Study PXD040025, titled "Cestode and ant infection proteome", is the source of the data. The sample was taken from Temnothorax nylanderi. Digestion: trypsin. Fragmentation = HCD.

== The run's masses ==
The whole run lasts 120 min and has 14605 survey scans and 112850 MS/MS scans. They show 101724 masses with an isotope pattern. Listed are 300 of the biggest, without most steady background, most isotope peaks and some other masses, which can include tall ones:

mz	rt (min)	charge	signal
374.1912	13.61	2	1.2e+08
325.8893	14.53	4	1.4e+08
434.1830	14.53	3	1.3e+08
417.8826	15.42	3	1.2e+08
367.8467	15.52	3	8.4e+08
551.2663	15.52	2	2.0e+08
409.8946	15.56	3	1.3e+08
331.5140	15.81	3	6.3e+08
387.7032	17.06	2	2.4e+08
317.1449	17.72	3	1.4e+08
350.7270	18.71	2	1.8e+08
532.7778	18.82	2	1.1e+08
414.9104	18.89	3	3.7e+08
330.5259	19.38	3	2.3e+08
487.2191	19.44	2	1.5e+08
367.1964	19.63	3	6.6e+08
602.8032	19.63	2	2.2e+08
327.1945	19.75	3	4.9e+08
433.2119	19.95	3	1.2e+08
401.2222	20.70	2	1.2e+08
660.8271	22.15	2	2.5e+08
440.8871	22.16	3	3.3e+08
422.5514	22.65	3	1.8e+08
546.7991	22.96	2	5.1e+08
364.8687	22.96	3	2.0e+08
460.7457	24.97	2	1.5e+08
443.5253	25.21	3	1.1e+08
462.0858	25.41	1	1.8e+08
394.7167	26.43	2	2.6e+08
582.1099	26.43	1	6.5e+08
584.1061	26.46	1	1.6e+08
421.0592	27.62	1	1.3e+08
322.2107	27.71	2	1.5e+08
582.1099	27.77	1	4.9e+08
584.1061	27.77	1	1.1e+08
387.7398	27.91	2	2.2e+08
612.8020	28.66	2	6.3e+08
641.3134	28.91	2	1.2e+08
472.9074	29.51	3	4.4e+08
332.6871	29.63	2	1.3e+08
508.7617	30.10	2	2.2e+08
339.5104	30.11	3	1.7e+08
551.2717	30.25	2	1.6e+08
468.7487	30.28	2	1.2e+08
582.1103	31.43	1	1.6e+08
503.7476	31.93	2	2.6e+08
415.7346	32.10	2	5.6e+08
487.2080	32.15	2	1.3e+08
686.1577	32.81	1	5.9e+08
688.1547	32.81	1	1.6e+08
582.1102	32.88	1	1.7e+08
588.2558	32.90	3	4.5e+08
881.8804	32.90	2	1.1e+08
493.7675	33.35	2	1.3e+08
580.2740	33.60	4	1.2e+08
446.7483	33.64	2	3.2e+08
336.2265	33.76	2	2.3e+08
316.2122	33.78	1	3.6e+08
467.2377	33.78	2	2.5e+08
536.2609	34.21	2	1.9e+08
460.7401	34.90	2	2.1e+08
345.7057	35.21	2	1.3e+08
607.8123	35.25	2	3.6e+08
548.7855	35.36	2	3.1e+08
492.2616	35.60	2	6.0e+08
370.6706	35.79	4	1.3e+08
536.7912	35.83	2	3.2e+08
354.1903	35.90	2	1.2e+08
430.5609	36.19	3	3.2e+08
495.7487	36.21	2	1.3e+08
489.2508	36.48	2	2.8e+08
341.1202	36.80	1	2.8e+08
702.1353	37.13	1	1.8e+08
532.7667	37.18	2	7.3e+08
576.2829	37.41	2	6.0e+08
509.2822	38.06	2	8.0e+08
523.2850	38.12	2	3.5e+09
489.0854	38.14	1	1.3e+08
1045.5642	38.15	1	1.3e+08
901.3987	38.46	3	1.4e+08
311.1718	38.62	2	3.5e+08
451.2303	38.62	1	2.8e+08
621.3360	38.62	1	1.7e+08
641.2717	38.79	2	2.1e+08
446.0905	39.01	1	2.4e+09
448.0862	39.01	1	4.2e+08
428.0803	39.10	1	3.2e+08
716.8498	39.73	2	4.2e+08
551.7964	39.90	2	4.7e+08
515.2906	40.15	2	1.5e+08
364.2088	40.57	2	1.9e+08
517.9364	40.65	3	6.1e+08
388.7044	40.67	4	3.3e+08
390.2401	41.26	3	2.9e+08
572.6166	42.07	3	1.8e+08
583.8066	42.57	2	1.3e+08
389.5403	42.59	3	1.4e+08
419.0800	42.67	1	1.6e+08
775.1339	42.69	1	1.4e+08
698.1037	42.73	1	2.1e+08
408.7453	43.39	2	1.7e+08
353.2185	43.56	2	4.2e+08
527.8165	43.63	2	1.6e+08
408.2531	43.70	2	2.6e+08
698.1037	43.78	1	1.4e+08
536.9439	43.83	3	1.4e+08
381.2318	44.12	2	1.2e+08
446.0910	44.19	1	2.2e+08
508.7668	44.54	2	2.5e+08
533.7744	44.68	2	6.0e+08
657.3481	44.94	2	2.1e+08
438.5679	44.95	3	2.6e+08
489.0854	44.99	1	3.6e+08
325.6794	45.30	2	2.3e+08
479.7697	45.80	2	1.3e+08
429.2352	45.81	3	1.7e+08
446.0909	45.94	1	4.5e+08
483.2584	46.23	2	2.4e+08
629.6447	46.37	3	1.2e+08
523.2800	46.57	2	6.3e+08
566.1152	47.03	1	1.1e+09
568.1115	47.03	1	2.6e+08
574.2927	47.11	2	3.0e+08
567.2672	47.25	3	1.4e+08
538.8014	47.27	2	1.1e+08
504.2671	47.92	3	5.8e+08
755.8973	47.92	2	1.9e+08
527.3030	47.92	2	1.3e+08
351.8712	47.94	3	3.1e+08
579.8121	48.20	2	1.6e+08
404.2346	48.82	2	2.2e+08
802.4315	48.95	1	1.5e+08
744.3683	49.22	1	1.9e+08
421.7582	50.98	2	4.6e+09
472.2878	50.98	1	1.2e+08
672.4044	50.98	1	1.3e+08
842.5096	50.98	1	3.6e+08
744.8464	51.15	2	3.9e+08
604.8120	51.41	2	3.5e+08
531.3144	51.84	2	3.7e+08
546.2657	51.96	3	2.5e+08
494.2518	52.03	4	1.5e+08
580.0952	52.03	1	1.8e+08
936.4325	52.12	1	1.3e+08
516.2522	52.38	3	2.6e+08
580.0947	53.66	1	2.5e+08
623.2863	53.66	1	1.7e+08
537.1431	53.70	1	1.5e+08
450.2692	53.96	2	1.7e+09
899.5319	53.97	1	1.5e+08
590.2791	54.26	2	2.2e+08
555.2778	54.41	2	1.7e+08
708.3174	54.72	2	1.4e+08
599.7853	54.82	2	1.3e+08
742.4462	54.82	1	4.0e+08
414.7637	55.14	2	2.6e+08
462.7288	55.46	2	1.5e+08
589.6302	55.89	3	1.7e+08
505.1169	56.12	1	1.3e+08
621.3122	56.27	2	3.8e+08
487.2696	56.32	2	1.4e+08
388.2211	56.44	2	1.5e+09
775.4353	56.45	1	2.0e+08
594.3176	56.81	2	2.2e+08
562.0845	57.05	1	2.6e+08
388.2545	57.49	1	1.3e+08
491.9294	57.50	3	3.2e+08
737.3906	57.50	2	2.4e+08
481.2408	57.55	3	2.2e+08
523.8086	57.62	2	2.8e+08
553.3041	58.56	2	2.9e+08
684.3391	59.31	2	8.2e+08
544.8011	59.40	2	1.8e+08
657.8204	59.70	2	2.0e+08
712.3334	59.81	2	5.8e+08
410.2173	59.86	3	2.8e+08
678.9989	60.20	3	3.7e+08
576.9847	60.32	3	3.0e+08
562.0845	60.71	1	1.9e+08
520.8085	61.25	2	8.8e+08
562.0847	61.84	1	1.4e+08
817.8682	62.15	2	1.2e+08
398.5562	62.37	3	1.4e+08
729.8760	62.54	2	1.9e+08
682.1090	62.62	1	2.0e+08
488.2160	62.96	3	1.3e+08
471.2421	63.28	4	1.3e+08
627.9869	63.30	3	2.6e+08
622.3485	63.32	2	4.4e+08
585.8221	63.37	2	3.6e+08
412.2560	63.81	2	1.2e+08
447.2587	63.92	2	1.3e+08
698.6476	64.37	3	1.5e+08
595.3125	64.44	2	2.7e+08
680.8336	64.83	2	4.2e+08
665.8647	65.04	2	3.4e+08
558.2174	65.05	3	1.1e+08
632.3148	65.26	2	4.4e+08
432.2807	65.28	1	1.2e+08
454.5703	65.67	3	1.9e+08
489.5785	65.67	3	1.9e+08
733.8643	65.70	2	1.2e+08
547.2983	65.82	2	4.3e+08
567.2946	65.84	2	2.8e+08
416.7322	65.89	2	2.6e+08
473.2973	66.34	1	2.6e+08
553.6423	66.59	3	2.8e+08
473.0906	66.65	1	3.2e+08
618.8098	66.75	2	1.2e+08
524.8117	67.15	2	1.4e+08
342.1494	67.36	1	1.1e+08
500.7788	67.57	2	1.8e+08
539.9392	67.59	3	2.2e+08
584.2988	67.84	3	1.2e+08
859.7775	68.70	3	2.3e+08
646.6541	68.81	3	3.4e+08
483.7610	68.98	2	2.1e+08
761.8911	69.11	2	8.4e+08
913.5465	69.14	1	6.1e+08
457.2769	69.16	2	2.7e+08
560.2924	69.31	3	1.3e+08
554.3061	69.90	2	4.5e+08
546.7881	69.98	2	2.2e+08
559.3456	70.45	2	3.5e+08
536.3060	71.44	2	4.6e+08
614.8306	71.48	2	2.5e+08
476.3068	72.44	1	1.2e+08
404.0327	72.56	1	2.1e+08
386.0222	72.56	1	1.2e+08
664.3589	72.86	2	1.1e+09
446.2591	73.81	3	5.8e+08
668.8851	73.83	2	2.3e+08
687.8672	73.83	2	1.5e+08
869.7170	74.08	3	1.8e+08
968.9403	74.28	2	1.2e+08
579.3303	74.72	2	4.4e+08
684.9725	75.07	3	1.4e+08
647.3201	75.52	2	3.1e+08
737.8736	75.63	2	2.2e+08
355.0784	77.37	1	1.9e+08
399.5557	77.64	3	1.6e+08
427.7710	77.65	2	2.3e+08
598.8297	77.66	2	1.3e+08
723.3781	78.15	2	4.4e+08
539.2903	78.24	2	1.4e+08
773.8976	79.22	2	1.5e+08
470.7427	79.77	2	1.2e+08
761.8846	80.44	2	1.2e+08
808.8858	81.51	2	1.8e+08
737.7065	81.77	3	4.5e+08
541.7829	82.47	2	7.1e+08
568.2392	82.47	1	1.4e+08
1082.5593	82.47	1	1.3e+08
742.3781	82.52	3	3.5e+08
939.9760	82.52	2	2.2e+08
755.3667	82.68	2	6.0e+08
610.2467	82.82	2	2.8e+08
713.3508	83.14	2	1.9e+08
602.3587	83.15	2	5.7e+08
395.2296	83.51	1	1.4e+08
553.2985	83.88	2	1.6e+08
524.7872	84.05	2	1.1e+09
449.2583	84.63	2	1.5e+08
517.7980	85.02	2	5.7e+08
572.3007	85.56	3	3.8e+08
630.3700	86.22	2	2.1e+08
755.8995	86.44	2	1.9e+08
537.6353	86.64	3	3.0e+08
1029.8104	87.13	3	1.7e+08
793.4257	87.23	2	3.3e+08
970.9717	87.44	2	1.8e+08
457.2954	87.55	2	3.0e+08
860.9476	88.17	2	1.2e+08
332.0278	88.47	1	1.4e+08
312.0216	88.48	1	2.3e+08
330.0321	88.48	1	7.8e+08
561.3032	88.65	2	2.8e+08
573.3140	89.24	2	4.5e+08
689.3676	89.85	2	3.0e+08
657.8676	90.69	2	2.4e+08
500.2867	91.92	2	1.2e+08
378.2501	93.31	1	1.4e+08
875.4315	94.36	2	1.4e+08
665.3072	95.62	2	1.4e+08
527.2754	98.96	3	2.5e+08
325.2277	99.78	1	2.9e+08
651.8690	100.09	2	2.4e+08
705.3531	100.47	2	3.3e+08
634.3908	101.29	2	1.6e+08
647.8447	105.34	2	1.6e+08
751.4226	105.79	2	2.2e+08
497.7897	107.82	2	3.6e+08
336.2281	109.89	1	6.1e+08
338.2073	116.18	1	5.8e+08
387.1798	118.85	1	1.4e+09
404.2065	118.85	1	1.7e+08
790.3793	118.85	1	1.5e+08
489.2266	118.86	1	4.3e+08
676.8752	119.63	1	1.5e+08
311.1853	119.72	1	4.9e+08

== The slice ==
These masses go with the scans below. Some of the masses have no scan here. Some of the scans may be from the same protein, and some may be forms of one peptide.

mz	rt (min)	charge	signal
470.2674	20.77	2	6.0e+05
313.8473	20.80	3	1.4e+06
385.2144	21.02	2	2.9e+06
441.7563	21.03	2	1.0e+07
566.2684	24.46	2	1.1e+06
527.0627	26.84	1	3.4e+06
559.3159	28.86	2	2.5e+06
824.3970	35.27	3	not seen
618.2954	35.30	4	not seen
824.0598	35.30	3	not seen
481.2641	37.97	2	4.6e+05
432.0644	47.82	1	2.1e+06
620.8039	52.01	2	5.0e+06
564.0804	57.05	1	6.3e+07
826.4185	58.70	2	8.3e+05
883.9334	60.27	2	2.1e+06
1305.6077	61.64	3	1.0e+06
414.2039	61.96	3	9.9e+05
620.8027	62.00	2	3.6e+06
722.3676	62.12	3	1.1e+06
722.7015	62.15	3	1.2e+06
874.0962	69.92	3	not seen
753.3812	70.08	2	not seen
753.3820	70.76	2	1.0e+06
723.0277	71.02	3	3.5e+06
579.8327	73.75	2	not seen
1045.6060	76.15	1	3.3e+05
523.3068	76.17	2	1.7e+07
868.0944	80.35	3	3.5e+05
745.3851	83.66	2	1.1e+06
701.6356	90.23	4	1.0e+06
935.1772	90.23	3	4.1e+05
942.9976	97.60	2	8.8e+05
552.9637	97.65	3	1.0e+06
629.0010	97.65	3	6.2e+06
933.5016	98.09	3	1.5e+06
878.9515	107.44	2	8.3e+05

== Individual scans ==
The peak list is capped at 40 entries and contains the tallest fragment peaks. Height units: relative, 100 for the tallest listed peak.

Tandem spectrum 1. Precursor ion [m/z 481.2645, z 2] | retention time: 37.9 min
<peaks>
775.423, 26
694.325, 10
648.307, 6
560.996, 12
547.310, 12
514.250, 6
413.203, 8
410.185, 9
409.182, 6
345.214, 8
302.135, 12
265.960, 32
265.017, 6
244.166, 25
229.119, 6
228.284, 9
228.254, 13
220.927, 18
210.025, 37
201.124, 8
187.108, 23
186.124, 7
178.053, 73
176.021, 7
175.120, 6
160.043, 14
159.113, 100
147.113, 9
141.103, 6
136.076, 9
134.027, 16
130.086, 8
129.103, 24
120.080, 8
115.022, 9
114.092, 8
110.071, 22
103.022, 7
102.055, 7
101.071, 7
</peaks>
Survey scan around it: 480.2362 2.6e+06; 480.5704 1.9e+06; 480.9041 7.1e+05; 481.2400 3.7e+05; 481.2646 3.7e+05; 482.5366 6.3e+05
Peptide call: SVDITTTPK
Reliability: near certain, 99%
Fragment assignments:
147.113,y1
244.166,y2
345.214,y3
547.310,y5
775.423,y7
187.108,b2
302.135,b3
129.103,y1-H2O
130.086,y1-NH3
159.113,a2

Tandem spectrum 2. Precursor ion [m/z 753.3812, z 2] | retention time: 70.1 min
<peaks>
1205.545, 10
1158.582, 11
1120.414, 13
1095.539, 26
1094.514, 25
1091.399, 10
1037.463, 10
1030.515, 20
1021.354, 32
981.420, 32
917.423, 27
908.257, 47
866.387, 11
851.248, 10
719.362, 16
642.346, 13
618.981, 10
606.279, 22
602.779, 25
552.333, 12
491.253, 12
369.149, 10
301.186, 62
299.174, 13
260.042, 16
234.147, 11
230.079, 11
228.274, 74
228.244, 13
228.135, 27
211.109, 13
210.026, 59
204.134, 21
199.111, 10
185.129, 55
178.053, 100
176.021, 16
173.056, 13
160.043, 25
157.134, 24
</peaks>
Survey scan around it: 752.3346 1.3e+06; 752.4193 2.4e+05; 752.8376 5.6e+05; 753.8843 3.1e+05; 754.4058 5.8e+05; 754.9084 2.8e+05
Peptide call: LAVQLDM(+15.99)IDEQSK
Reliability: near certain, 99%
Fragment assignments:
234.147,y2
491.253,y4
606.279,y5
719.362,y6
866.387,y7
981.420,y8
1094.514,y9
185.129,b2
917.423,y8-CH4SO
1030.515,y9-CH4SO
1205.545,y10-NH3
602.779,y10-H2O^2
157.134,a2
299.174,internal-AVQ

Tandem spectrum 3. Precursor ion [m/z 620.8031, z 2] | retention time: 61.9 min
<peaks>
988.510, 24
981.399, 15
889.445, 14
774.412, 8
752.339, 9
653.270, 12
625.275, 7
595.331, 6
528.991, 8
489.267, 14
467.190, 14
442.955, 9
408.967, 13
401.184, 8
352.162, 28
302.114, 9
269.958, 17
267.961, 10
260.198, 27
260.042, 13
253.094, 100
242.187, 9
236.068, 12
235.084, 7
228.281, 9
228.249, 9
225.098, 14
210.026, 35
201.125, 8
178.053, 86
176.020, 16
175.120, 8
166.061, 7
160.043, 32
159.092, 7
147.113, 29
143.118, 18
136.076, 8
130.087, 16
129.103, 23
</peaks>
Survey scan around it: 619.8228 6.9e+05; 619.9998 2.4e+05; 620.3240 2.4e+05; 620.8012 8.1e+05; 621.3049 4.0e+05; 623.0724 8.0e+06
Peptide call: DHVDWVNDIK
Reliability: near certain, 99%
Fragment assignments:
147.113,y1
260.198,y2
489.267,y4
774.412,y6
889.445,y7
988.510,y8
253.094,b2
352.162,b3
467.190,b4
653.270,b5
752.339,b6
981.399,b8
129.103,y1-H2O
130.087,y1-NH3
242.187,y2-H2O
235.084,b2-H2O
225.098,a2
625.275,a5
302.114,internal-DW
401.184,internal-VDW
159.092,imm W

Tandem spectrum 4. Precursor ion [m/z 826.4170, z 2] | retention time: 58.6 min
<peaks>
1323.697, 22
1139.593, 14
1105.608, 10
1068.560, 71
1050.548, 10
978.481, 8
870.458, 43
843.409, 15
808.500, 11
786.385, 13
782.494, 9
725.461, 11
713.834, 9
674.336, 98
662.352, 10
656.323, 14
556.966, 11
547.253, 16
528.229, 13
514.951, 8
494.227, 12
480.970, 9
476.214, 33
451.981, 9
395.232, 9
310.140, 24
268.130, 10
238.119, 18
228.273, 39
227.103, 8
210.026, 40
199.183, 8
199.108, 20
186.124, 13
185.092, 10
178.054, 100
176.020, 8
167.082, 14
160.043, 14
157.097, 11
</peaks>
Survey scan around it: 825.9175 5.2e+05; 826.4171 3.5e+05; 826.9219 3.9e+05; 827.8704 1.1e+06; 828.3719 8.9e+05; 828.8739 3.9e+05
Peptide call: EPTPSAPTPVPSVEDK selected as M+1
Reliability: very likely, 90%
Fragment assignments:
674.336,y6
870.458,y8
1068.560,y10
1139.593,y11
227.103,b2
656.323,y6-H2O
1050.548,y10-H2O
310.140,b3-H2O
494.227,b5-H2O
199.108,a2
157.097,internal-PS-CO
167.082,internal-PS-H2O
185.092,internal-PS
395.232,internal-PTPV
528.229,internal-PSVED

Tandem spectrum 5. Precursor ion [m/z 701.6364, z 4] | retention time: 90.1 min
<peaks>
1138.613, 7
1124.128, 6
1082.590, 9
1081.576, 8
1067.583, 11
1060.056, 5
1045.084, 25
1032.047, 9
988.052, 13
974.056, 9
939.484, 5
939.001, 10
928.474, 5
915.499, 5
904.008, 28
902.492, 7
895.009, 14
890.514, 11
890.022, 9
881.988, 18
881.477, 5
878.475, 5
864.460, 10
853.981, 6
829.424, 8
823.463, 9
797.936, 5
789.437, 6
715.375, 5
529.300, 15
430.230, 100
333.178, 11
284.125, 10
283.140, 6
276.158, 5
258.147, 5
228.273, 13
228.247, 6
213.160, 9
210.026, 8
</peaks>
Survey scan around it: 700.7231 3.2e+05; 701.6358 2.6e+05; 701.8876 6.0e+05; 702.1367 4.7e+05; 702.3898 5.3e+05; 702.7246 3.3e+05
Peptide call: VIDSLQLVDRRPEIATPANWVPGEK
Reliability: very likely, 90%
Fragment assignments:
276.158,y2
333.178,y3
430.230,y4
529.300,y5
715.375,y6
829.424,y7
1138.613,y20^2
864.460,y23^3
213.160,b2
904.008,b16^2
988.052,b18^2
1045.084,b19^2
258.147,y2-H2O
902.492,y16-NH3^2
895.009,b16-H2O^2
283.140,internal-PAN
284.125,internal-PGE

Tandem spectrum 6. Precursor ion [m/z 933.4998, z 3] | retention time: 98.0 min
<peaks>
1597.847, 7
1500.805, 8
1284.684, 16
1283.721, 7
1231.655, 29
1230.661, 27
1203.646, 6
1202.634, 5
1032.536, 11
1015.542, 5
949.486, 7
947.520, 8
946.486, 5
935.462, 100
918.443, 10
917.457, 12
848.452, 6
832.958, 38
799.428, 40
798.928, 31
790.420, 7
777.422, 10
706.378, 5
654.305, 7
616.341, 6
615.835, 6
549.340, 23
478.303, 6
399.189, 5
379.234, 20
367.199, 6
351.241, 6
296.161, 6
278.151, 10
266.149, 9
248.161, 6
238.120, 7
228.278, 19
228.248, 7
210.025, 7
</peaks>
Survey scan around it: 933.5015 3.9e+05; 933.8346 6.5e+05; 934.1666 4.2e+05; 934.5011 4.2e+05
Peptide call: VAPPAIPTEAPASPPTAPAITEDVASVTK
Reliability: very likely, 90%
Fragment assignments:
248.161,y2
949.486,y9
1230.661,y12
615.835,y12^2
798.928,y16^2
549.340,b6
947.520,b10
1202.634,b13
790.420,y16-NH3^2
266.149,internal-APP
278.151,internal-PPT-H2O
296.161,internal-PPT
367.199,internal-PPTA
379.234,internal-PPAI
399.189,internal-PTEA
616.341,y12^2 13C
799.428,y16^2 13C
1203.646,b13 13C
1231.655,y12 13C

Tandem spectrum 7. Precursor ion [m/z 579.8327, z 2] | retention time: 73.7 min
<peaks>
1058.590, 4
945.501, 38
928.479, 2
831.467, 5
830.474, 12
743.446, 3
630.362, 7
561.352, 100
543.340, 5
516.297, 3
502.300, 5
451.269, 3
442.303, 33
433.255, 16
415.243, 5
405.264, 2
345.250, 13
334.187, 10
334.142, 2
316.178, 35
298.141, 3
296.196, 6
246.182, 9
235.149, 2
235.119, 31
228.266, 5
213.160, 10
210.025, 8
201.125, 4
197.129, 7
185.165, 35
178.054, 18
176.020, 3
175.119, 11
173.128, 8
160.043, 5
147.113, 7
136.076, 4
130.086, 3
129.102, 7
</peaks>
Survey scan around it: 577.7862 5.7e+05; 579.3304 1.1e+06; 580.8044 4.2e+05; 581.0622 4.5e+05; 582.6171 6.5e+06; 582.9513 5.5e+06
Peptide call: VIDSLQLVDR selected as M+1
Reliability: near certain, 99%
Fragment assignments:
175.119,y1
502.300,y4
630.362,y5
743.446,y6
830.474,y7
945.501,y8
1058.590,y9
213.160,b2
928.479,y8-NH3
185.165,a2

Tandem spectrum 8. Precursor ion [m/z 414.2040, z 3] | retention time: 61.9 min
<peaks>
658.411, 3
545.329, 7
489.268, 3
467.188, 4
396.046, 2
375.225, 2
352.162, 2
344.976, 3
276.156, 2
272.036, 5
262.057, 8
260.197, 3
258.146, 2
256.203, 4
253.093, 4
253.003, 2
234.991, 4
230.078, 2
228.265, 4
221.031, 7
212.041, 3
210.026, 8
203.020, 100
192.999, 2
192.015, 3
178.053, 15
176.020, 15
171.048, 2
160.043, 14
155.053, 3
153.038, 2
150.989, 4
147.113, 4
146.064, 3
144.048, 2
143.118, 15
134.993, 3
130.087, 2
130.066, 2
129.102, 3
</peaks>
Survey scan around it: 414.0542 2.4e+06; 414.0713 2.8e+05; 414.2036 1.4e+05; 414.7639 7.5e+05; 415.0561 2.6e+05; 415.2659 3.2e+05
The same neutral mass as scan 3, in a different charge state and at about the same time. Recurring here: that scan's b2, b3, b4, y1, y2 and y4.
Peptide call: DHVDWVNDIK
Reliability: very likely, 90%
Fragment assignments:
147.113,y1
260.197,y2
375.225,y3
489.268,y4
253.093,b2
352.162,b3
467.188,b4
129.102,y1-H2O
130.087,y1-NH3

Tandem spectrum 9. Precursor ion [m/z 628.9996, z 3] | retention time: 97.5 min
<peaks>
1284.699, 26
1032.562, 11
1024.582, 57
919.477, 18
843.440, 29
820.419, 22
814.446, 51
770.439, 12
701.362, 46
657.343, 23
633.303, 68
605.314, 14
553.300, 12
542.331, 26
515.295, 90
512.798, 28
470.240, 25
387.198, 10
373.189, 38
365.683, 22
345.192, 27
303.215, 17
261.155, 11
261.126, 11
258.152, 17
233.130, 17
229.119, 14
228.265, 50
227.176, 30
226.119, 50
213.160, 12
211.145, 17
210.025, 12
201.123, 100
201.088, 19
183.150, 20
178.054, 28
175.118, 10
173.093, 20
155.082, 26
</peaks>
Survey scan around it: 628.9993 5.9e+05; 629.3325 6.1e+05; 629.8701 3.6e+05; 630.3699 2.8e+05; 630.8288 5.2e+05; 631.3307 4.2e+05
Peptide call: DIPGAFPYPIIADPDRK
Reliability: very likely, 90%
Fragment assignments:
303.215,y2
515.295,y4
258.152,y4^2
701.362,y6
814.446,y7
1024.582,y9
512.798,y9^2
1284.699,y11
229.119,b2
201.123,a2
155.082,internal-PG
183.150,internal-IP-CO
211.145,internal-IP
226.119,internal-PGA
227.176,internal-II
233.130,internal-PY-CO
261.126,internal-PY
373.189,internal-PGAF
470.240,internal-PGAFP
633.303,internal-PGAFPY

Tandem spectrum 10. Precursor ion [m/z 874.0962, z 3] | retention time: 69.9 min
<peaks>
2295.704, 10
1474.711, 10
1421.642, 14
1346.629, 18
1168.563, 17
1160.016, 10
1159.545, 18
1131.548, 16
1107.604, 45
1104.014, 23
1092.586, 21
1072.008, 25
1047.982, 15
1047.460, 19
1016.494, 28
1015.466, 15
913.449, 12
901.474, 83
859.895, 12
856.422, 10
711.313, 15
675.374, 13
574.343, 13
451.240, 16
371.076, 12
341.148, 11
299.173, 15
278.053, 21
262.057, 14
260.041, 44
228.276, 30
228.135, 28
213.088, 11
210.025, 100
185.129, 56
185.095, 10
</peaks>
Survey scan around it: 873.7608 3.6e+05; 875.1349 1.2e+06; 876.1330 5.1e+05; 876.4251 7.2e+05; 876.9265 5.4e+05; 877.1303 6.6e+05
Peptide call: LAVQLDM(+15.99)IDEQSKDDPETAQTVR selected as M+2
Reliability: very likely, 90%
Fragment assignments:
675.374,y6
901.474,y8
451.240,y8^2
1016.494,y9
1131.548,y10
1346.629,y12
1474.711,y13
859.895,y15^2
1047.460,y18^2
1104.014,y19^2
185.129,b2
1015.466,y18-CH4SO^2
1072.008,y19-CH4SO^2
1159.545,y20-NH3^2
299.173,internal-AVQ

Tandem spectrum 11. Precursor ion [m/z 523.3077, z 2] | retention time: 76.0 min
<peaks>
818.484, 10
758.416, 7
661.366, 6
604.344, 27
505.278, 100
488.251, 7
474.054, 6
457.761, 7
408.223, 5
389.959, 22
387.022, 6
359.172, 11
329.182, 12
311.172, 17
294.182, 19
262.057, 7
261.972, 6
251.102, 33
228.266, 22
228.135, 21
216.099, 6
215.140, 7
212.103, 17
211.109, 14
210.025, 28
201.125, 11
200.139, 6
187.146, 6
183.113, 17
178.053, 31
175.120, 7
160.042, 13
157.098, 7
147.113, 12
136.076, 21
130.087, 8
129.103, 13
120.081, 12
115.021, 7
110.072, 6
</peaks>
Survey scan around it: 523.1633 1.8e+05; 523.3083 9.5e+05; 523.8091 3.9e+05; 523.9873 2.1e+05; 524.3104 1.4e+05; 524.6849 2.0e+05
Peptide call: LNTLVPNFK
Reliability: near certain, 99%
Fragment assignments:
147.113,y1
294.182,y2
408.223,y3
505.278,y4
604.344,y5
818.484,y7
228.135,b2
329.182,b3
129.103,y1-H2O
130.087,y1-NH3
488.251,y4-NH3
457.761,y8-H2O^2
211.109,b2-NH3
311.172,b3-H2O
200.139,a2
187.146,internal-TL-CO
212.103,internal-PN
215.140,internal-TL
216.099,internal-NT
359.172,internal-PNF
120.081,imm F

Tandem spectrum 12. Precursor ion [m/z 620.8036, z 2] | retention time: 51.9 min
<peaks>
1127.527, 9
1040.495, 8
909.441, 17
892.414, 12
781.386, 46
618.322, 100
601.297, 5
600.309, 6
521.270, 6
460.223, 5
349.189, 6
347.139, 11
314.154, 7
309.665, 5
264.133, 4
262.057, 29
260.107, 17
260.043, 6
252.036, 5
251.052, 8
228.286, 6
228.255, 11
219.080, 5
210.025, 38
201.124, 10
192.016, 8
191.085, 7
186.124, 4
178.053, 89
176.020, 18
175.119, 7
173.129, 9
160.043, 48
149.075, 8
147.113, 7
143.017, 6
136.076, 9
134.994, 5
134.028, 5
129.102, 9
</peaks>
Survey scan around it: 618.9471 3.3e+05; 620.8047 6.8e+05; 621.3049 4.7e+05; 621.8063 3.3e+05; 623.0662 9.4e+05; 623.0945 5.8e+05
Peptide call: LSMQYPTSTGR
Reliability: near certain, 99%
Fragment assignments:
175.119,y1
521.270,y5
618.322,y6
309.665,y6^2
781.386,y7
909.441,y8
1040.495,y9
1127.527,y10
201.124,b2
460.223,b4
600.309,y6-H2O
601.297,y6-NH3
892.414,y8-NH3
314.154,b3-H2O
173.129,a2
191.085,internal-SM-CO
219.080,internal-SM
260.107,internal-MQ
347.139,internal-SMQ
136.076,imm Y

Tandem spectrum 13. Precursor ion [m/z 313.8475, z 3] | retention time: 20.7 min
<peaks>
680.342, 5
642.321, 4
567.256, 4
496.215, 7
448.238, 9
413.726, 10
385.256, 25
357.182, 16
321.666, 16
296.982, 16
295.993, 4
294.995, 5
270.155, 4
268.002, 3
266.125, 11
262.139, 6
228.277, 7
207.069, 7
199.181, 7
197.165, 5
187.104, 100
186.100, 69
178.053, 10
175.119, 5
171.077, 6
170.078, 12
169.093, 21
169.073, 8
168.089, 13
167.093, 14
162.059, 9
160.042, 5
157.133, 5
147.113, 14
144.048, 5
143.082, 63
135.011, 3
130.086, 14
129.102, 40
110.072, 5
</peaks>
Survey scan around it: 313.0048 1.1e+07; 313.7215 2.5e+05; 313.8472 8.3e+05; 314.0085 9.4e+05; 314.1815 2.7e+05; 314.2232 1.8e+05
Peptide call: LLAH(+57.02)SVDK
Reliability: very likely, 90%
Fragment assignments:
147.113,y1
262.139,y2
448.238,y4
642.321,y5
321.666,y5^2
357.182,y6^2
413.726,y7^2
129.102,y1-H2O
130.086,y1-NH3
199.181,a2
110.072,imm H

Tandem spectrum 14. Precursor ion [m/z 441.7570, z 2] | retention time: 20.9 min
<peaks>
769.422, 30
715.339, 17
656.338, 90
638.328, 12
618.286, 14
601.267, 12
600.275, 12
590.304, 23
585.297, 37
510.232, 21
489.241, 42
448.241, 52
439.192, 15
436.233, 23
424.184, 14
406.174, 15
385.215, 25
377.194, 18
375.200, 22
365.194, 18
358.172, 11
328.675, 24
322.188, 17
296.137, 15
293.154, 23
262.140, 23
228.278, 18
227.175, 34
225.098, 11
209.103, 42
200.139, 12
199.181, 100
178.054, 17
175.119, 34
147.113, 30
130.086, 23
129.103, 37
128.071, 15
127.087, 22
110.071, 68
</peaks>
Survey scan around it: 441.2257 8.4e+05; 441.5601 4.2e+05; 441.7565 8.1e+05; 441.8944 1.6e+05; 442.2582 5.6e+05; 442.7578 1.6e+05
Relative to scan 13, this peptide measures about 57.02 Da lighter. The peaks in common include that scan's y1, y2 and y4. Moved by the same mass, divided by the ion's charge: that scan's y5 to 585.297, y5^2 to 293.154, y6^2 to 328.675, y7^2 to 385.215.
Peptide call: LLAHSVDK
Reliability: near certain, 99%
Fragment assignments:
147.113,y1
262.140,y2
448.241,y4
585.297,y5
293.154,y5^2
656.338,y6
328.675,y6^2
769.422,y7
385.215,y7^2
227.175,b2
129.103,y1-H2O
130.086,y1-NH3
638.328,y6-H2O
199.181,a2
209.103,internal-AH
225.098,internal-HS
296.137,internal-AHS
322.188,internal-LAH
439.192,internal-HSVD
110.071,imm H

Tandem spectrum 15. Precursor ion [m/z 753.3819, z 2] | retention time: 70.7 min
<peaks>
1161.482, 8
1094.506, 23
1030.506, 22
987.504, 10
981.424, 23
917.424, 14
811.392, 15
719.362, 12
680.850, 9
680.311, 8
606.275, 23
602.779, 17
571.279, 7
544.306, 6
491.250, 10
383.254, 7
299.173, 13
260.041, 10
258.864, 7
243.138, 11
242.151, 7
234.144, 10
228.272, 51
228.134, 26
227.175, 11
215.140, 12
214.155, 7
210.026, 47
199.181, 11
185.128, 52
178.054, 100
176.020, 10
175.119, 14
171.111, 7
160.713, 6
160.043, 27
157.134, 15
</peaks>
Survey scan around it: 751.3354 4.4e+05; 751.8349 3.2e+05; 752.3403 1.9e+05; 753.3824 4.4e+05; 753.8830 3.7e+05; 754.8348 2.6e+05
Same precursor as scan 2. The peaks in common include that scan's b2, y2, y4, y5, y6, y8 and y9.
Peptide call: LAVQLDM(+15.99)IDEQSK
Reliability: near certain, 99%
Fragment assignments:
234.144,y2
491.250,y4
606.275,y5
719.362,y6
981.424,y8
1094.506,y9
185.128,b2
917.424,y8-CH4SO
1030.506,y9-CH4SO
602.779,y10-H2O^2
157.134,a2
299.173,internal-AVQ

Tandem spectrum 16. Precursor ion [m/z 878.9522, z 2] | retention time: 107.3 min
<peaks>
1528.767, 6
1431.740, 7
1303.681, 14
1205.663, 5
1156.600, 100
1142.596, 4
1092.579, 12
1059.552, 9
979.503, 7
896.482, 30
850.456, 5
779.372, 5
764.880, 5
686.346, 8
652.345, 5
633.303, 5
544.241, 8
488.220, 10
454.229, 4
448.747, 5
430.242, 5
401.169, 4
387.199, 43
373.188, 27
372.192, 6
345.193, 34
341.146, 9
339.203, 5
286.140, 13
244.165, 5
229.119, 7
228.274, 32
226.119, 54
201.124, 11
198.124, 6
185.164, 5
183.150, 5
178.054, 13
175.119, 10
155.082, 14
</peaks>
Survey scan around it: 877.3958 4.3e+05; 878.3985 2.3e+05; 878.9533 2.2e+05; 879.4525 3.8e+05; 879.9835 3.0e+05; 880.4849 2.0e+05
Relative to scan 9, the neutral mass is about 128.09 Da lighter. Shared peaks include that scan's b2. Shifted by that mass, divided by the ion's charge: scan 9's y4 to 387.199 (y3 here), y7 to 686.346 (y6 here), y9 to 896.482 (y8 here), y9^2 to 448.747 (y8^2 here), y11 to 1156.600 (y10 here).
Peptide call: DIPGAFPYPIIADPDR
Reliability: near certain, 99%
Fragment assignments:
175.119,y1
387.199,y3
686.346,y6
896.482,y8
448.747,y8^2
1059.552,y9
1156.600,y10
1303.681,y11
652.345,y11^2
1431.740,y13
1528.767,y14
764.880,y14^2
229.119,b2
454.229,b5
201.124,a2
155.082,internal-PG
226.119,internal-PGA
339.203,internal-IPGA
373.188,internal-PGAF
633.303,internal-PGAFPY

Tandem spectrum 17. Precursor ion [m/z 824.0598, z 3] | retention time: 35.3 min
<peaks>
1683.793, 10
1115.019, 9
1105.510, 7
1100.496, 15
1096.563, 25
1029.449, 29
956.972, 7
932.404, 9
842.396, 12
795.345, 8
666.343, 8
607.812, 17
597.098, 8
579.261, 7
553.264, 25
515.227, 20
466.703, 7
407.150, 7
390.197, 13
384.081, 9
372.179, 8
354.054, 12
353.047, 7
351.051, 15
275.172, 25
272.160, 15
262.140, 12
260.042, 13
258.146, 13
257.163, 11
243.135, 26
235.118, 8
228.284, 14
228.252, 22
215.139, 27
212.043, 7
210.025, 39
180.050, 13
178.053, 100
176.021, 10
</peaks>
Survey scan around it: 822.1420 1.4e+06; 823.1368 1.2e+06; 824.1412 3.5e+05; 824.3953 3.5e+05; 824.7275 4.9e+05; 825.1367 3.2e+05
Peptide call: IEEADTKPTTNGIAPHTDSTEDK
Reliability: very likely, 90%
Fragment assignments:
262.140,y2
579.261,y5
795.345,y7
932.404,y8
466.703,y8^2
1029.449,y9
515.227,y9^2
1100.496,y10
1683.793,y16
842.396,y16^2
956.972,y18^2
243.135,b2
372.179,b3
1105.510,y21-H2O^2
215.139,a2

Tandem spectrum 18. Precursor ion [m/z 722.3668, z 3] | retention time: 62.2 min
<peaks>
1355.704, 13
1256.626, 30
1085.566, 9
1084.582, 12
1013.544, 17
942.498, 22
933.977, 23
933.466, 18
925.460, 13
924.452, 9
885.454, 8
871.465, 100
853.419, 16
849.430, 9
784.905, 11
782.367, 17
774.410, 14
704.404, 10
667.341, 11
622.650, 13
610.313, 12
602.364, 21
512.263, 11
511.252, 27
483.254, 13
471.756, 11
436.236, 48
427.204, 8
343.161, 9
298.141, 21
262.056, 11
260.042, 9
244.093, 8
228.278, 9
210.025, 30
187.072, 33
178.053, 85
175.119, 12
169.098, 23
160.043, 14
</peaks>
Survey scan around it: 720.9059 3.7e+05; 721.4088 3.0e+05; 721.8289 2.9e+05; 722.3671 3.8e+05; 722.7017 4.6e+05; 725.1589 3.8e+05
Peptide call: EGIPAEGGVVGDAAAPGDGKLER
Reliability: near certain, 99%
Fragment assignments:
175.119,y1
602.364,y5
774.410,y7
871.465,y8
436.236,y8^2
942.498,y9
471.756,y9^2
1013.544,y10
1084.582,y11
1256.626,y13
1355.704,y14
784.905,y17^2
849.430,y18^2
933.466,y20^2
622.650,y20^3
187.072,b2
169.098,internal-PA
244.093,internal-EGG
298.141,internal-PAE
343.161,internal-EGGV
511.252,internal-PAEGGV

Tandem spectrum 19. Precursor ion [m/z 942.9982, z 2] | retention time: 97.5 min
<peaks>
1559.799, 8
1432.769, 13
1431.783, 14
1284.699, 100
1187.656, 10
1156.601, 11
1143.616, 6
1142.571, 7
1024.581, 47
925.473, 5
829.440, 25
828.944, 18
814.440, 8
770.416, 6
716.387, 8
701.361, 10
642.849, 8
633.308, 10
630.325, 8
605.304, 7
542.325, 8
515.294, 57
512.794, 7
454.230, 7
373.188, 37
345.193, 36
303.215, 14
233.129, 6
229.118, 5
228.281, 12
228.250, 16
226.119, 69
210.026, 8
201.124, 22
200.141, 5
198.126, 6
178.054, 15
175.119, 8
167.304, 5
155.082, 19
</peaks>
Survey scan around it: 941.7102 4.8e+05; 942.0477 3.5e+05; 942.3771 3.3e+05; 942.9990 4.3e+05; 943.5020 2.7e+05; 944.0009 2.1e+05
Same neutral mass as scan 9, at another charge and at about the same time. Recurring here: scan 9's b2, y2, y4, y6, y7, y9, y9^2 and y11.
Peptide call: DIPGAFPYPIIADPDRK
Reliability: near certain, 99%
Fragment assignments:
303.215,y2
515.294,y4
630.325,y5
701.361,y6
814.440,y7
1024.581,y9
512.794,y9^2
1187.656,y10
1284.699,y11
642.849,y11^2
1431.783,y12
716.387,y12^2
828.944,y15^2
229.118,b2
454.230,b5
201.124,a2
155.082,internal-PG
226.119,internal-PGA
373.188,internal-PGAF
633.308,internal-PGAFPY
829.440,y15^2 13C

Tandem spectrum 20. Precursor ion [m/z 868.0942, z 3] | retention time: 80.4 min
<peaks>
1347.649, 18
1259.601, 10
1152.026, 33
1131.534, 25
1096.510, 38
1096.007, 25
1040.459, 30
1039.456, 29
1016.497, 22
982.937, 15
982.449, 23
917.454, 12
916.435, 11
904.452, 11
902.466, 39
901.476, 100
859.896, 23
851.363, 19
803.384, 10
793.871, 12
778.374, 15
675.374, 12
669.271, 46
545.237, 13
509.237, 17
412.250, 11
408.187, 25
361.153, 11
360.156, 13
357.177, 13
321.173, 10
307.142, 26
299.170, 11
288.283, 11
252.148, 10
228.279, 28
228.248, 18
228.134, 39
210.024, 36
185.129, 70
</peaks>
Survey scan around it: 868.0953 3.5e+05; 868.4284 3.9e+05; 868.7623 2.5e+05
Peptide call: LAVQLDMIDEQSKDDPETAQTVR
Reliability: near certain, 99%
Fragment assignments:
252.148,y4^2
675.374,y6
901.476,y8
1016.497,y9
1131.534,y10
1259.601,y11
859.896,y15^2
916.435,y16^2
1039.456,y18^2
1096.007,y19^2
185.129,b2
412.250,b4
793.871,y14-NH3^2
299.170,internal-AVQ
357.177,internal-QLD
360.156,internal-LDM
1096.510,y19^2 13C

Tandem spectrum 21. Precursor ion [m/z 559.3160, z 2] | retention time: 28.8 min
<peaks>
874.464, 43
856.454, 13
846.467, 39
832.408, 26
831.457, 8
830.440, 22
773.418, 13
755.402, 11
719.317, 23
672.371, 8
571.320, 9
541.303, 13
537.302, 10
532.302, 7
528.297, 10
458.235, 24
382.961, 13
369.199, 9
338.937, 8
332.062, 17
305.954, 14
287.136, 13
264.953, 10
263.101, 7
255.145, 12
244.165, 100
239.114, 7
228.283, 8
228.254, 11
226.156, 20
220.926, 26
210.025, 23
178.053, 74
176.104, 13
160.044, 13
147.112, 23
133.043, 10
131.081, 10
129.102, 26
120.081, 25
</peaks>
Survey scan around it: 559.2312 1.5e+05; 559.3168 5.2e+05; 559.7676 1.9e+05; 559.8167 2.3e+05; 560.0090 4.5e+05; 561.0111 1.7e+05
Relative to scan 1, this peptide measures about 156.10 Da heavier. The peaks in common include scan 1's y1 and y2. Moved by the same mass: scan 1's b3 to 458.235 (b4 here).
Peptide call: RSVDITTTPK
Reliability: near certain, 99%
Fragment assignments:
147.112,y1
244.165,y2
458.235,b4
571.320,b5
672.371,b6
773.418,b7
874.464,b8
129.102,y1-H2O
226.156,y2-H2O
755.402,b7-H2O
856.454,b8-H2O
846.467,a8

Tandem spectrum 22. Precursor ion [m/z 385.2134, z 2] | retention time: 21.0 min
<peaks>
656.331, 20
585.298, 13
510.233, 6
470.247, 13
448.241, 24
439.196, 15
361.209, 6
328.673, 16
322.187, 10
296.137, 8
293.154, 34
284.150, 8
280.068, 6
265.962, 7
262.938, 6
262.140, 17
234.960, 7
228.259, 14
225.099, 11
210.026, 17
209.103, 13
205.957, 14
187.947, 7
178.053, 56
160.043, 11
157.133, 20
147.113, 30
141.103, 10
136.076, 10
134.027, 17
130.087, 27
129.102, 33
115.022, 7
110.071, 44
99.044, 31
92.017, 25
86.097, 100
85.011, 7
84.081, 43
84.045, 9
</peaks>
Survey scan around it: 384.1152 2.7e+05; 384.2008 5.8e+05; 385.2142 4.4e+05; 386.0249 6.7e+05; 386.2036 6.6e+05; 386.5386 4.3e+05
Compared with scan 14, this peptide measures about 113.09 Da lighter. The two peak together, so the shorter may have broken off the longer in the ion source. Recurring here: scan 14's y1, y2, y4, y5, y5^2, y6 and y6^2.
Peptide call: LAHSVDK
Reliability: near certain, 99%
Fragment assignments:
147.113,y1
262.140,y2
361.209,y3
448.241,y4
585.298,y5
293.154,y5^2
656.331,y6
328.673,y6^2
322.187,b3
129.102,y1-H2O
130.087,y1-NH3
284.150,y5-H2O^2
157.133,a2
209.103,internal-AH
225.099,internal-HS
296.137,internal-AHS
439.196,internal-HSVD
84.081,imm K-NH3
86.097,imm L/I
110.071,imm H

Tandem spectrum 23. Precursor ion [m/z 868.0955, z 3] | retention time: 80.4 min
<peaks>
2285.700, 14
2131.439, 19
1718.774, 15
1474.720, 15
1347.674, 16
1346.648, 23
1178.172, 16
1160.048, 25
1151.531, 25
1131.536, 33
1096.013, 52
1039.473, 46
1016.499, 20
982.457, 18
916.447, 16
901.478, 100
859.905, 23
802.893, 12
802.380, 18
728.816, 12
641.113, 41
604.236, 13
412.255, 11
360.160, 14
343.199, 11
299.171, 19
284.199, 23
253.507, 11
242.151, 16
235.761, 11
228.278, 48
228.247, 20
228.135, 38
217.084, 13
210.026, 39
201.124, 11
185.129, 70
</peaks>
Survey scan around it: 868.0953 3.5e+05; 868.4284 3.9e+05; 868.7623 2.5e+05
The same precursor as scan 20 and at about the same time. Recurring here: that scan's b4, y8, y9, y10, y15^2, y16^2, y18^2 and y19^2.
Peptide call: LAVQLDMIDEQSKDDPETAQTVR
Reliability: near certain, 99%
Fragment assignments:
901.478,y8
1016.499,y9
1131.536,y10
1346.648,y12
1474.720,y13
802.380,y14^2
1718.774,y15
859.905,y15^2
916.447,y16^2
1039.473,y18^2
1096.013,y19^2
1160.048,y20^2
185.129,b2
284.199,b3
412.255,b4
1151.531,y20-NH3^2
201.124,internal-TV
228.135,internal-VQ
242.151,internal-QL
299.171,internal-AVQ
360.160,internal-LDM

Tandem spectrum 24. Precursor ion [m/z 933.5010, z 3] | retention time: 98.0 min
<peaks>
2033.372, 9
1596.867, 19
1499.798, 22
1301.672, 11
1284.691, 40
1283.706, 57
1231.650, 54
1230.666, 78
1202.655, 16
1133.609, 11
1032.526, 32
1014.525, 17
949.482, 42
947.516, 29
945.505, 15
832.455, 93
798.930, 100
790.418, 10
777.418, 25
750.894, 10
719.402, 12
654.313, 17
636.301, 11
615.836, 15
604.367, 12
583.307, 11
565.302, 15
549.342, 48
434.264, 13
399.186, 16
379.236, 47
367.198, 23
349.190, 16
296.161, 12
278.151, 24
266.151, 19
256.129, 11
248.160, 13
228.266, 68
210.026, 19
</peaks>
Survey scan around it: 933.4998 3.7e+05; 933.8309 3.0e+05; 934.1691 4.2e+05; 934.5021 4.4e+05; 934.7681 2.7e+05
Same precursor as scan 6 and at about the same time. Recurring here: scan 6's b6, b10, b13, y2, y9, y12, y12^2 and y16^2.
Peptide call: VAPPAIPTEAPASPPTAPAITEDVASVTK
Reliability: very likely, 90%
Fragment assignments:
248.160,y2
434.264,y4
604.367,y6
719.402,y7
949.482,y9
1133.609,y11
1230.666,y12
615.836,y12^2
1499.798,y15
1596.867,y16
798.930,y16^2
549.342,b6
947.516,b10
1202.655,b13
1283.706,y13-H2O
1284.691,y13-NH3
790.418,y16-NH3^2
256.129,internal-PAS
266.151,internal-APP
278.151,internal-PPT-H2O
296.161,internal-PPT
367.198,internal-PPTA
379.236,internal-PPAI
399.186,internal-PTEA

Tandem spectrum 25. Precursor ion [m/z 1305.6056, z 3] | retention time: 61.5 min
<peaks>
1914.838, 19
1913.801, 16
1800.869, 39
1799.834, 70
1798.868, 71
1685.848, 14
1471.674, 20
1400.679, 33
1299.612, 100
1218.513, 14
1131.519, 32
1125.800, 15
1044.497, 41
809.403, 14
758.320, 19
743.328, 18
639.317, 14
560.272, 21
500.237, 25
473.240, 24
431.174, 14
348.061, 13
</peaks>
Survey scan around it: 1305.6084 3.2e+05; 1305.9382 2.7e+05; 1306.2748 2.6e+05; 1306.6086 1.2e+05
Peptide call: AEETKPESSGDSPAEVAEVTTPTEATPASPNTATSPDNK selected as M+1
Reliability: very likely, 90%
Fragment assignments:
473.240,y4
560.272,y5
1044.497,y10
1131.519,y11
1299.612,y13
1400.679,y14
1471.674,y15
1798.868,y18
431.174,b4
1218.513,b12
758.320,b15^2
500.237,internal-PTEAT

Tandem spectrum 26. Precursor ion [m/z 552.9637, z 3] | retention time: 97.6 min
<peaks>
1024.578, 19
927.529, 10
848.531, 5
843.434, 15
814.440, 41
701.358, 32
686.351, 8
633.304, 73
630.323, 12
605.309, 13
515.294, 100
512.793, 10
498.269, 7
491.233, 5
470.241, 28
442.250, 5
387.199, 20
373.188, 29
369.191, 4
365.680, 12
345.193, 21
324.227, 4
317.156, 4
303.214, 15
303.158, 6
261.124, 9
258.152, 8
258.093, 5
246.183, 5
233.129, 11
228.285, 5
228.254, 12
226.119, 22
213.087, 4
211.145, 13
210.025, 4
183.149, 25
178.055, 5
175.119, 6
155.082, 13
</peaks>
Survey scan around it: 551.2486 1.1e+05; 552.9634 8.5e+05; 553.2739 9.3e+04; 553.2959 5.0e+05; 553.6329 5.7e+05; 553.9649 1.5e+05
Relative to scan 9, this peptide measures about 228.11 Da lighter. The two peak together, so the shorter may have broken off the longer in the ion source. Shared peaks include scan 9's y2, y4, y4^2, y6, y7, y9 and y9^2.
Peptide call: PGAFPYPIIADPDRK
Reliability: near certain, 99%
Fragment assignments:
303.214,y2
515.294,y4
258.152,y4^2
630.323,y5
701.358,y6
814.440,y7
927.529,y8
1024.578,y9
512.793,y9^2
155.082,b2
226.119,b3
373.188,b4
470.241,b5
633.304,b6
843.434,b8
498.269,y4-NH3
345.193,a4
605.309,a6
183.149,internal-PI-CO
211.145,internal-PI
213.087,internal-DP
233.129,internal-PY-CO
261.124,internal-PY
324.227,internal-PII
369.191,internal-PDR

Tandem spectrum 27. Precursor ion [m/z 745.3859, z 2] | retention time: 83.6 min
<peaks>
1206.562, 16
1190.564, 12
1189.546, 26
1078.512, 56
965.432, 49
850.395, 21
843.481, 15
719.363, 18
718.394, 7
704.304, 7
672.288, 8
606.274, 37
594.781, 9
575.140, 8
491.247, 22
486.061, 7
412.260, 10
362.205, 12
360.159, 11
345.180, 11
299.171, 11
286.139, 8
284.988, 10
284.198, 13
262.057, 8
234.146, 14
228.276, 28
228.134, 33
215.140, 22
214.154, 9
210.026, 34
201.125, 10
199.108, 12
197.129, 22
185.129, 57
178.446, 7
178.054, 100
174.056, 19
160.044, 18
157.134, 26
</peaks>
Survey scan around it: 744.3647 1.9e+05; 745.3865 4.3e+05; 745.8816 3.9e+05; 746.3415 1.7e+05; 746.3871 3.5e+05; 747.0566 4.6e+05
Against scan 2, the neutral mass is about 15.99 Da lighter. Recurring here: that scan's b2, y2, y4, y5 and y6. Shifted by that mass: that scan's y7 to 850.395, y8 to 965.432, y9 to 1078.512.
Peptide call: LAVQLDMIDEQSK
Reliability: near certain, 99%
Fragment assignments:
234.146,y2
362.205,y3
491.247,y4
606.274,y5
719.363,y6
850.395,y7
965.432,y8
1078.512,y9
1206.562,y10
185.129,b2
284.198,b3
412.260,b4
345.180,y3-NH3
1189.546,y10-NH3
594.781,y10-H2O^2
157.134,a2
228.134,internal-VQ
299.171,internal-AVQ
360.159,internal-LDM

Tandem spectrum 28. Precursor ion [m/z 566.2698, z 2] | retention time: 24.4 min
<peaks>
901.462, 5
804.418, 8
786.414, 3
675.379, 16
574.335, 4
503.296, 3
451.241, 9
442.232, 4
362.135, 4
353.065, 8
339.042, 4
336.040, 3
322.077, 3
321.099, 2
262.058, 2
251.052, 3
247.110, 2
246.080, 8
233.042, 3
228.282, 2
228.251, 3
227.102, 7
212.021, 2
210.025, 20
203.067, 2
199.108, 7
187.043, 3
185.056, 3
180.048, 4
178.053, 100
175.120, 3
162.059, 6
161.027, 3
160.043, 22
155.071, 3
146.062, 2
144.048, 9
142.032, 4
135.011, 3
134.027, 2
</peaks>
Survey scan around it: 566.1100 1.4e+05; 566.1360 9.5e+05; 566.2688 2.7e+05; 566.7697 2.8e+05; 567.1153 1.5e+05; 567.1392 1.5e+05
Peptide call: DDPETAQTVR
Reliability: near certain, 99%
Fragment assignments:
175.120,y1
503.296,y4
574.335,y5
675.379,y6
804.418,y7
901.462,y8
451.241,y8^2
786.414,y7-H2O
442.232,y8-H2O^2
203.067,a2

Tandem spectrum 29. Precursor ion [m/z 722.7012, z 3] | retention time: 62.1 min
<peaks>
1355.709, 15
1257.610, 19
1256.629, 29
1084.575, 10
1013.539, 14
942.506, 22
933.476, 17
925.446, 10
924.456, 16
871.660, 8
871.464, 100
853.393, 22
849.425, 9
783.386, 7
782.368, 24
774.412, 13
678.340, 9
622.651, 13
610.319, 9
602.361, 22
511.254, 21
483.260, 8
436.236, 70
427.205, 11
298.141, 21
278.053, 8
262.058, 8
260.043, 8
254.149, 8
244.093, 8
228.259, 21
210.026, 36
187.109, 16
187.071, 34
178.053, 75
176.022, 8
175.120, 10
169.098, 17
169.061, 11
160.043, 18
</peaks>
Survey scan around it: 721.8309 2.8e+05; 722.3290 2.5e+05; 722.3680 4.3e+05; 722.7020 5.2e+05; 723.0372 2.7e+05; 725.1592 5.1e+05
Peptide call: EGIPAEGGVVGDAAAPGDGKLER selected as M+1
Reliability: near certain, 99%
Fragment assignments:
175.120,y1
602.361,y5
774.412,y7
871.464,y8
436.236,y8^2
942.506,y9
1013.539,y10
1084.575,y11
1256.629,y13
1355.709,y14
678.340,y14^2
849.425,y18^2
933.476,y20^2
622.651,y20^3
187.071,b2
924.456,y20-H2O^2
169.061,b2-H2O
169.098,internal-PA
244.093,internal-EGG
298.141,internal-PAE
511.254,internal-PAEGGV

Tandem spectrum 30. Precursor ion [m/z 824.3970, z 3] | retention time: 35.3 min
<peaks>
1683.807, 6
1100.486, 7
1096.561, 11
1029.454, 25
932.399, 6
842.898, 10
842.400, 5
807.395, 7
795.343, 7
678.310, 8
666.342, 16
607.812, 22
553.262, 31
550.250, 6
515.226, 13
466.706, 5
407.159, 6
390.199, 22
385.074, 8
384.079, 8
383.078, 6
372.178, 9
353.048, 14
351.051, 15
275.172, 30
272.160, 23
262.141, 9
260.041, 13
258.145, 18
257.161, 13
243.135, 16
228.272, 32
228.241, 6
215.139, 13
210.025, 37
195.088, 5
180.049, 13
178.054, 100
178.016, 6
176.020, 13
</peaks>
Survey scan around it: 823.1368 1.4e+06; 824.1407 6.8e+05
Peptide call: IEEADTKPTTNGIAPHTDSTEDK selected as M+1
Reliability: very likely, 90%
Fragment assignments:
262.141,y2
795.343,y7
932.399,y8
466.706,y8^2
1029.454,y9
515.226,y9^2
1100.486,y10
1683.807,y16
842.400,y16^2
243.135,b2
372.178,b3
215.139,a2
842.898,y16^2 13C

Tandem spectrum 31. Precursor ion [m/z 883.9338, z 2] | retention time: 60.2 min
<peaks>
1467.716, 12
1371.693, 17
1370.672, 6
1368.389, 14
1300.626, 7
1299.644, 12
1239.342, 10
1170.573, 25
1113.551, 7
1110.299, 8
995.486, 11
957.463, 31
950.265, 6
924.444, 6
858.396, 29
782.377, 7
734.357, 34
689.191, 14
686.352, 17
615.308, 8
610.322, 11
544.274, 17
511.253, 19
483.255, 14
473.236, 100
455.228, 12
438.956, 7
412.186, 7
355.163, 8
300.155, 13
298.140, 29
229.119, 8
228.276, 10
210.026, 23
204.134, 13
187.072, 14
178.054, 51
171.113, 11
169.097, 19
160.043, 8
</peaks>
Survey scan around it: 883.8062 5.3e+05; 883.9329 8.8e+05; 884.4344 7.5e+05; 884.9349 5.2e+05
Against scan 18, the neutral mass is about 398.23 Da lighter. Shared peaks include that scan's b2. Moved by the same mass: that scan's y5 to 204.134 (y2 here), y8 to 473.236 (y5 here), y9 to 544.274 (y6 here), y10 to 615.308 (y7 here), y11 to 686.352 (y8 here).
Peptide call: EGIPAEGGVVGDAAAPGDGK
Reliability: near certain, 99%
Fragment assignments:
204.134,y2
473.236,y5
544.274,y6
615.308,y7
686.352,y8
858.396,y10
957.463,y11
1113.551,y13
1170.573,y14
1370.672,y16
1467.716,y17
734.357,y17^2
187.072,b2
300.155,b3
455.228,y5-H2O
782.377,y18-NH3^2
169.097,internal-PA
171.113,internal-GI
298.140,internal-PAE
355.163,internal-PAEG
412.186,internal-PAEGG
511.253,internal-PAEGGV

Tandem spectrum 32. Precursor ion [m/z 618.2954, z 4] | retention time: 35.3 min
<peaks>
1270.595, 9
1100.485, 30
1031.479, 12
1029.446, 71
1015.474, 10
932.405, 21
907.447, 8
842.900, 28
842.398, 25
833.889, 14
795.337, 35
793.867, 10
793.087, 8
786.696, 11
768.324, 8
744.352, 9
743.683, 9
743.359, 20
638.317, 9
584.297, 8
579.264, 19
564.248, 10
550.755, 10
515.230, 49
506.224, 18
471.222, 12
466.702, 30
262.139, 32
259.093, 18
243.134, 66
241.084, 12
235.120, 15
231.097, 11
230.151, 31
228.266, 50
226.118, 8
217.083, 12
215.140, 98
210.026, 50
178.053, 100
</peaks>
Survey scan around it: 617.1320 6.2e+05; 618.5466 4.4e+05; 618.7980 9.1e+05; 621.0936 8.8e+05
The same neutral mass as scan 17, at another charge and at about the same time. The peaks in common include scan 17's y5, y7, y8, y8^2, y9, y9^2, y10 and y16^2.
Peptide call: IEEADTKPTTNGIAPHTDSTEDK
Reliability: near certain, 99%
Fragment assignments:
262.139,y2
579.264,y5
795.337,y7
932.405,y8
466.702,y8^2
1029.446,y9
515.230,y9^2
1100.485,y10
550.755,y10^2
1270.595,y12
743.359,y14^2
793.867,y15^2
842.398,y16^2
638.317,y18^3
243.134,b2
506.224,y9-H2O^2
833.889,y16-NH3^2
1031.479,b20-H2O^2
215.140,a2
217.083,internal-DT
230.151,internal-TK
231.097,internal-TE
235.120,internal-PH
241.084,internal-EE-H2O
259.093,internal-EE
471.222,internal-PTTNG
842.900,y16^2 13C

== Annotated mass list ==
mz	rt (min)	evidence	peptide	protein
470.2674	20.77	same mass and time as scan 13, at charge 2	LLAH(+57.02)SVDK	1-Cys peroxiredoxin (A0A6J1RHI0)
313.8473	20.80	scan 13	LLAH(+57.02)SVDK	1-Cys peroxiredoxin (A0A6J1RHI0)
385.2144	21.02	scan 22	LAHSVDK	1-Cys peroxiredoxin (A0A6J1RHI0)
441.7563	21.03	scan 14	LLAHSVDK	1-Cys peroxiredoxin (A0A6J1RHI0)
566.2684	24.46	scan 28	DDPETAQTVR	1-Cys peroxiredoxin (A0A6J1RHI0)
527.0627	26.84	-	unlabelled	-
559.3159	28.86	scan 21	RSVDITTTPK	Neurofilament medium polypeptide-like (A0A6J1PNX2)
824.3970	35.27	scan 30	IEEADTKPTTNGIAPHTDSTEDK selected as M+1	Neurofilament medium polypeptide-like (A0A6J1PNX2)
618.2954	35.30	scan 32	IEEADTKPTTNGIAPHTDSTEDK	Neurofilament medium polypeptide-like (A0A6J1PNX2)
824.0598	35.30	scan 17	IEEADTKPTTNGIAPHTDSTEDK	Neurofilament medium polypeptide-like (A0A6J1PNX2)
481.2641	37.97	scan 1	SVDITTTPK	Neurofilament medium polypeptide-like (A0A6J1PNX2)
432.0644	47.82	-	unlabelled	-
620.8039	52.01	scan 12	LSMQYPTSTGR	1-Cys peroxiredoxin (A0A6J1RHI0)
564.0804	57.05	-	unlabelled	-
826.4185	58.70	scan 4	EPTPSAPTPVPSVEDK selected as M+1	Neurofilament medium polypeptide-like (A0A6J1PNX2)
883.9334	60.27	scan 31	EGIPAEGGVVGDAAAPGDGK	Neurofilament medium polypeptide-like (A0A6J1PNX2)
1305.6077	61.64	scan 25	AEETKPESSGDSPAEVAEVTTPTEATPASPNTATSPDNK selected as M+1	Neurofilament medium polypeptide-like (A0A6J1PNX2)
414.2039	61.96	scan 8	DHVDWVNDIK	1-Cys peroxiredoxin (A0A6J1RHI0)
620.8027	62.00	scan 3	DHVDWVNDIK	1-Cys peroxiredoxin (A0A6J1RHI0)
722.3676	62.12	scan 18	EGIPAEGGVVGDAAAPGDGKLER	Neurofilament medium polypeptide-like (A0A6J1PNX2)
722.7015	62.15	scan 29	EGIPAEGGVVGDAAAPGDGKLER selected as M+1	Neurofilament medium polypeptide-like (A0A6J1PNX2)
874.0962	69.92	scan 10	LAVQLDM(+15.99)IDEQSKDDPETAQTVR selected as M+2	1-Cys peroxiredoxin (A0A6J1RHI0)
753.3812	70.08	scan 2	LAVQLDM(+15.99)IDEQSK	1-Cys peroxiredoxin (A0A6J1RHI0)
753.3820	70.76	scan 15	LAVQLDM(+15.99)IDEQSK	1-Cys peroxiredoxin (A0A6J1RHI0)
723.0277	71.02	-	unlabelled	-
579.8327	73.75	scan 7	VIDSLQLVDR selected as M+1	1-Cys peroxiredoxin (A0A6J1RHI0)
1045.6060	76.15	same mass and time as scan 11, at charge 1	LNTLVPNFK	1-Cys peroxiredoxin (A0A6J1RHI0)
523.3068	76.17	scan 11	LNTLVPNFK	1-Cys peroxiredoxin (A0A6J1RHI0)
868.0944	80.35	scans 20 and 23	LAVQLDMIDEQSKDDPETAQTVR	1-Cys peroxiredoxin (A0A6J1RHI0)
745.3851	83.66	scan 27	LAVQLDMIDEQSK	1-Cys peroxiredoxin (A0A6J1RHI0)
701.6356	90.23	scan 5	VIDSLQLVDRRPEIATPANWVPGEK	1-Cys peroxiredoxin (A0A6J1RHI0)
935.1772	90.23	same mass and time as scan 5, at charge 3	VIDSLQLVDRRPEIATPANWVPGEK	1-Cys peroxiredoxin (A0A6J1RHI0)
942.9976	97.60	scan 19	DIPGAFPYPIIADPDRK	1-Cys peroxiredoxin (A0A6J1RHI0)
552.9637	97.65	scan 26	PGAFPYPIIADPDRK	1-Cys peroxiredoxin (A0A6J1RHI0)
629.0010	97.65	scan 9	DIPGAFPYPIIADPDRK	1-Cys peroxiredoxin (A0A6J1RHI0)
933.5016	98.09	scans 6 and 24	VAPPAIPTEAPASPPTAPAITEDVASVTK	Neurofilament medium polypeptide-like (A0A6J1PNX2)
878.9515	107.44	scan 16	DIPGAFPYPIIADPDR	1-Cys peroxiredoxin (A0A6J1RHI0)

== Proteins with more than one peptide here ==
- Scans 1, 4, 6, 17, 18, 21, 24, 25, 29, 30, 31 and 32: 8 peptides of Neurofilament medium polypeptide-like (LOC112454078, A0A6J1PNX2, Temnothorax curvispinosus). These scans cover residues 8-17, 19-64, 87-125, 238-253 and 298-326 of its 365 residues.
- Scans 2, 3, 5, 7, 8, 9, 10, 11, 12, 13, 14, 15, 16, 19, 20, 22, 23, 26, 27 and 28: 13 peptides of 1-Cys peroxiredoxin (LOC112467686, A0A6J1RHI0, Temnothorax curvispinosus). These scans cover residues 3-11, 64-71, 74-83, 88-127, 140-150 and 158-182 of its 220 residues.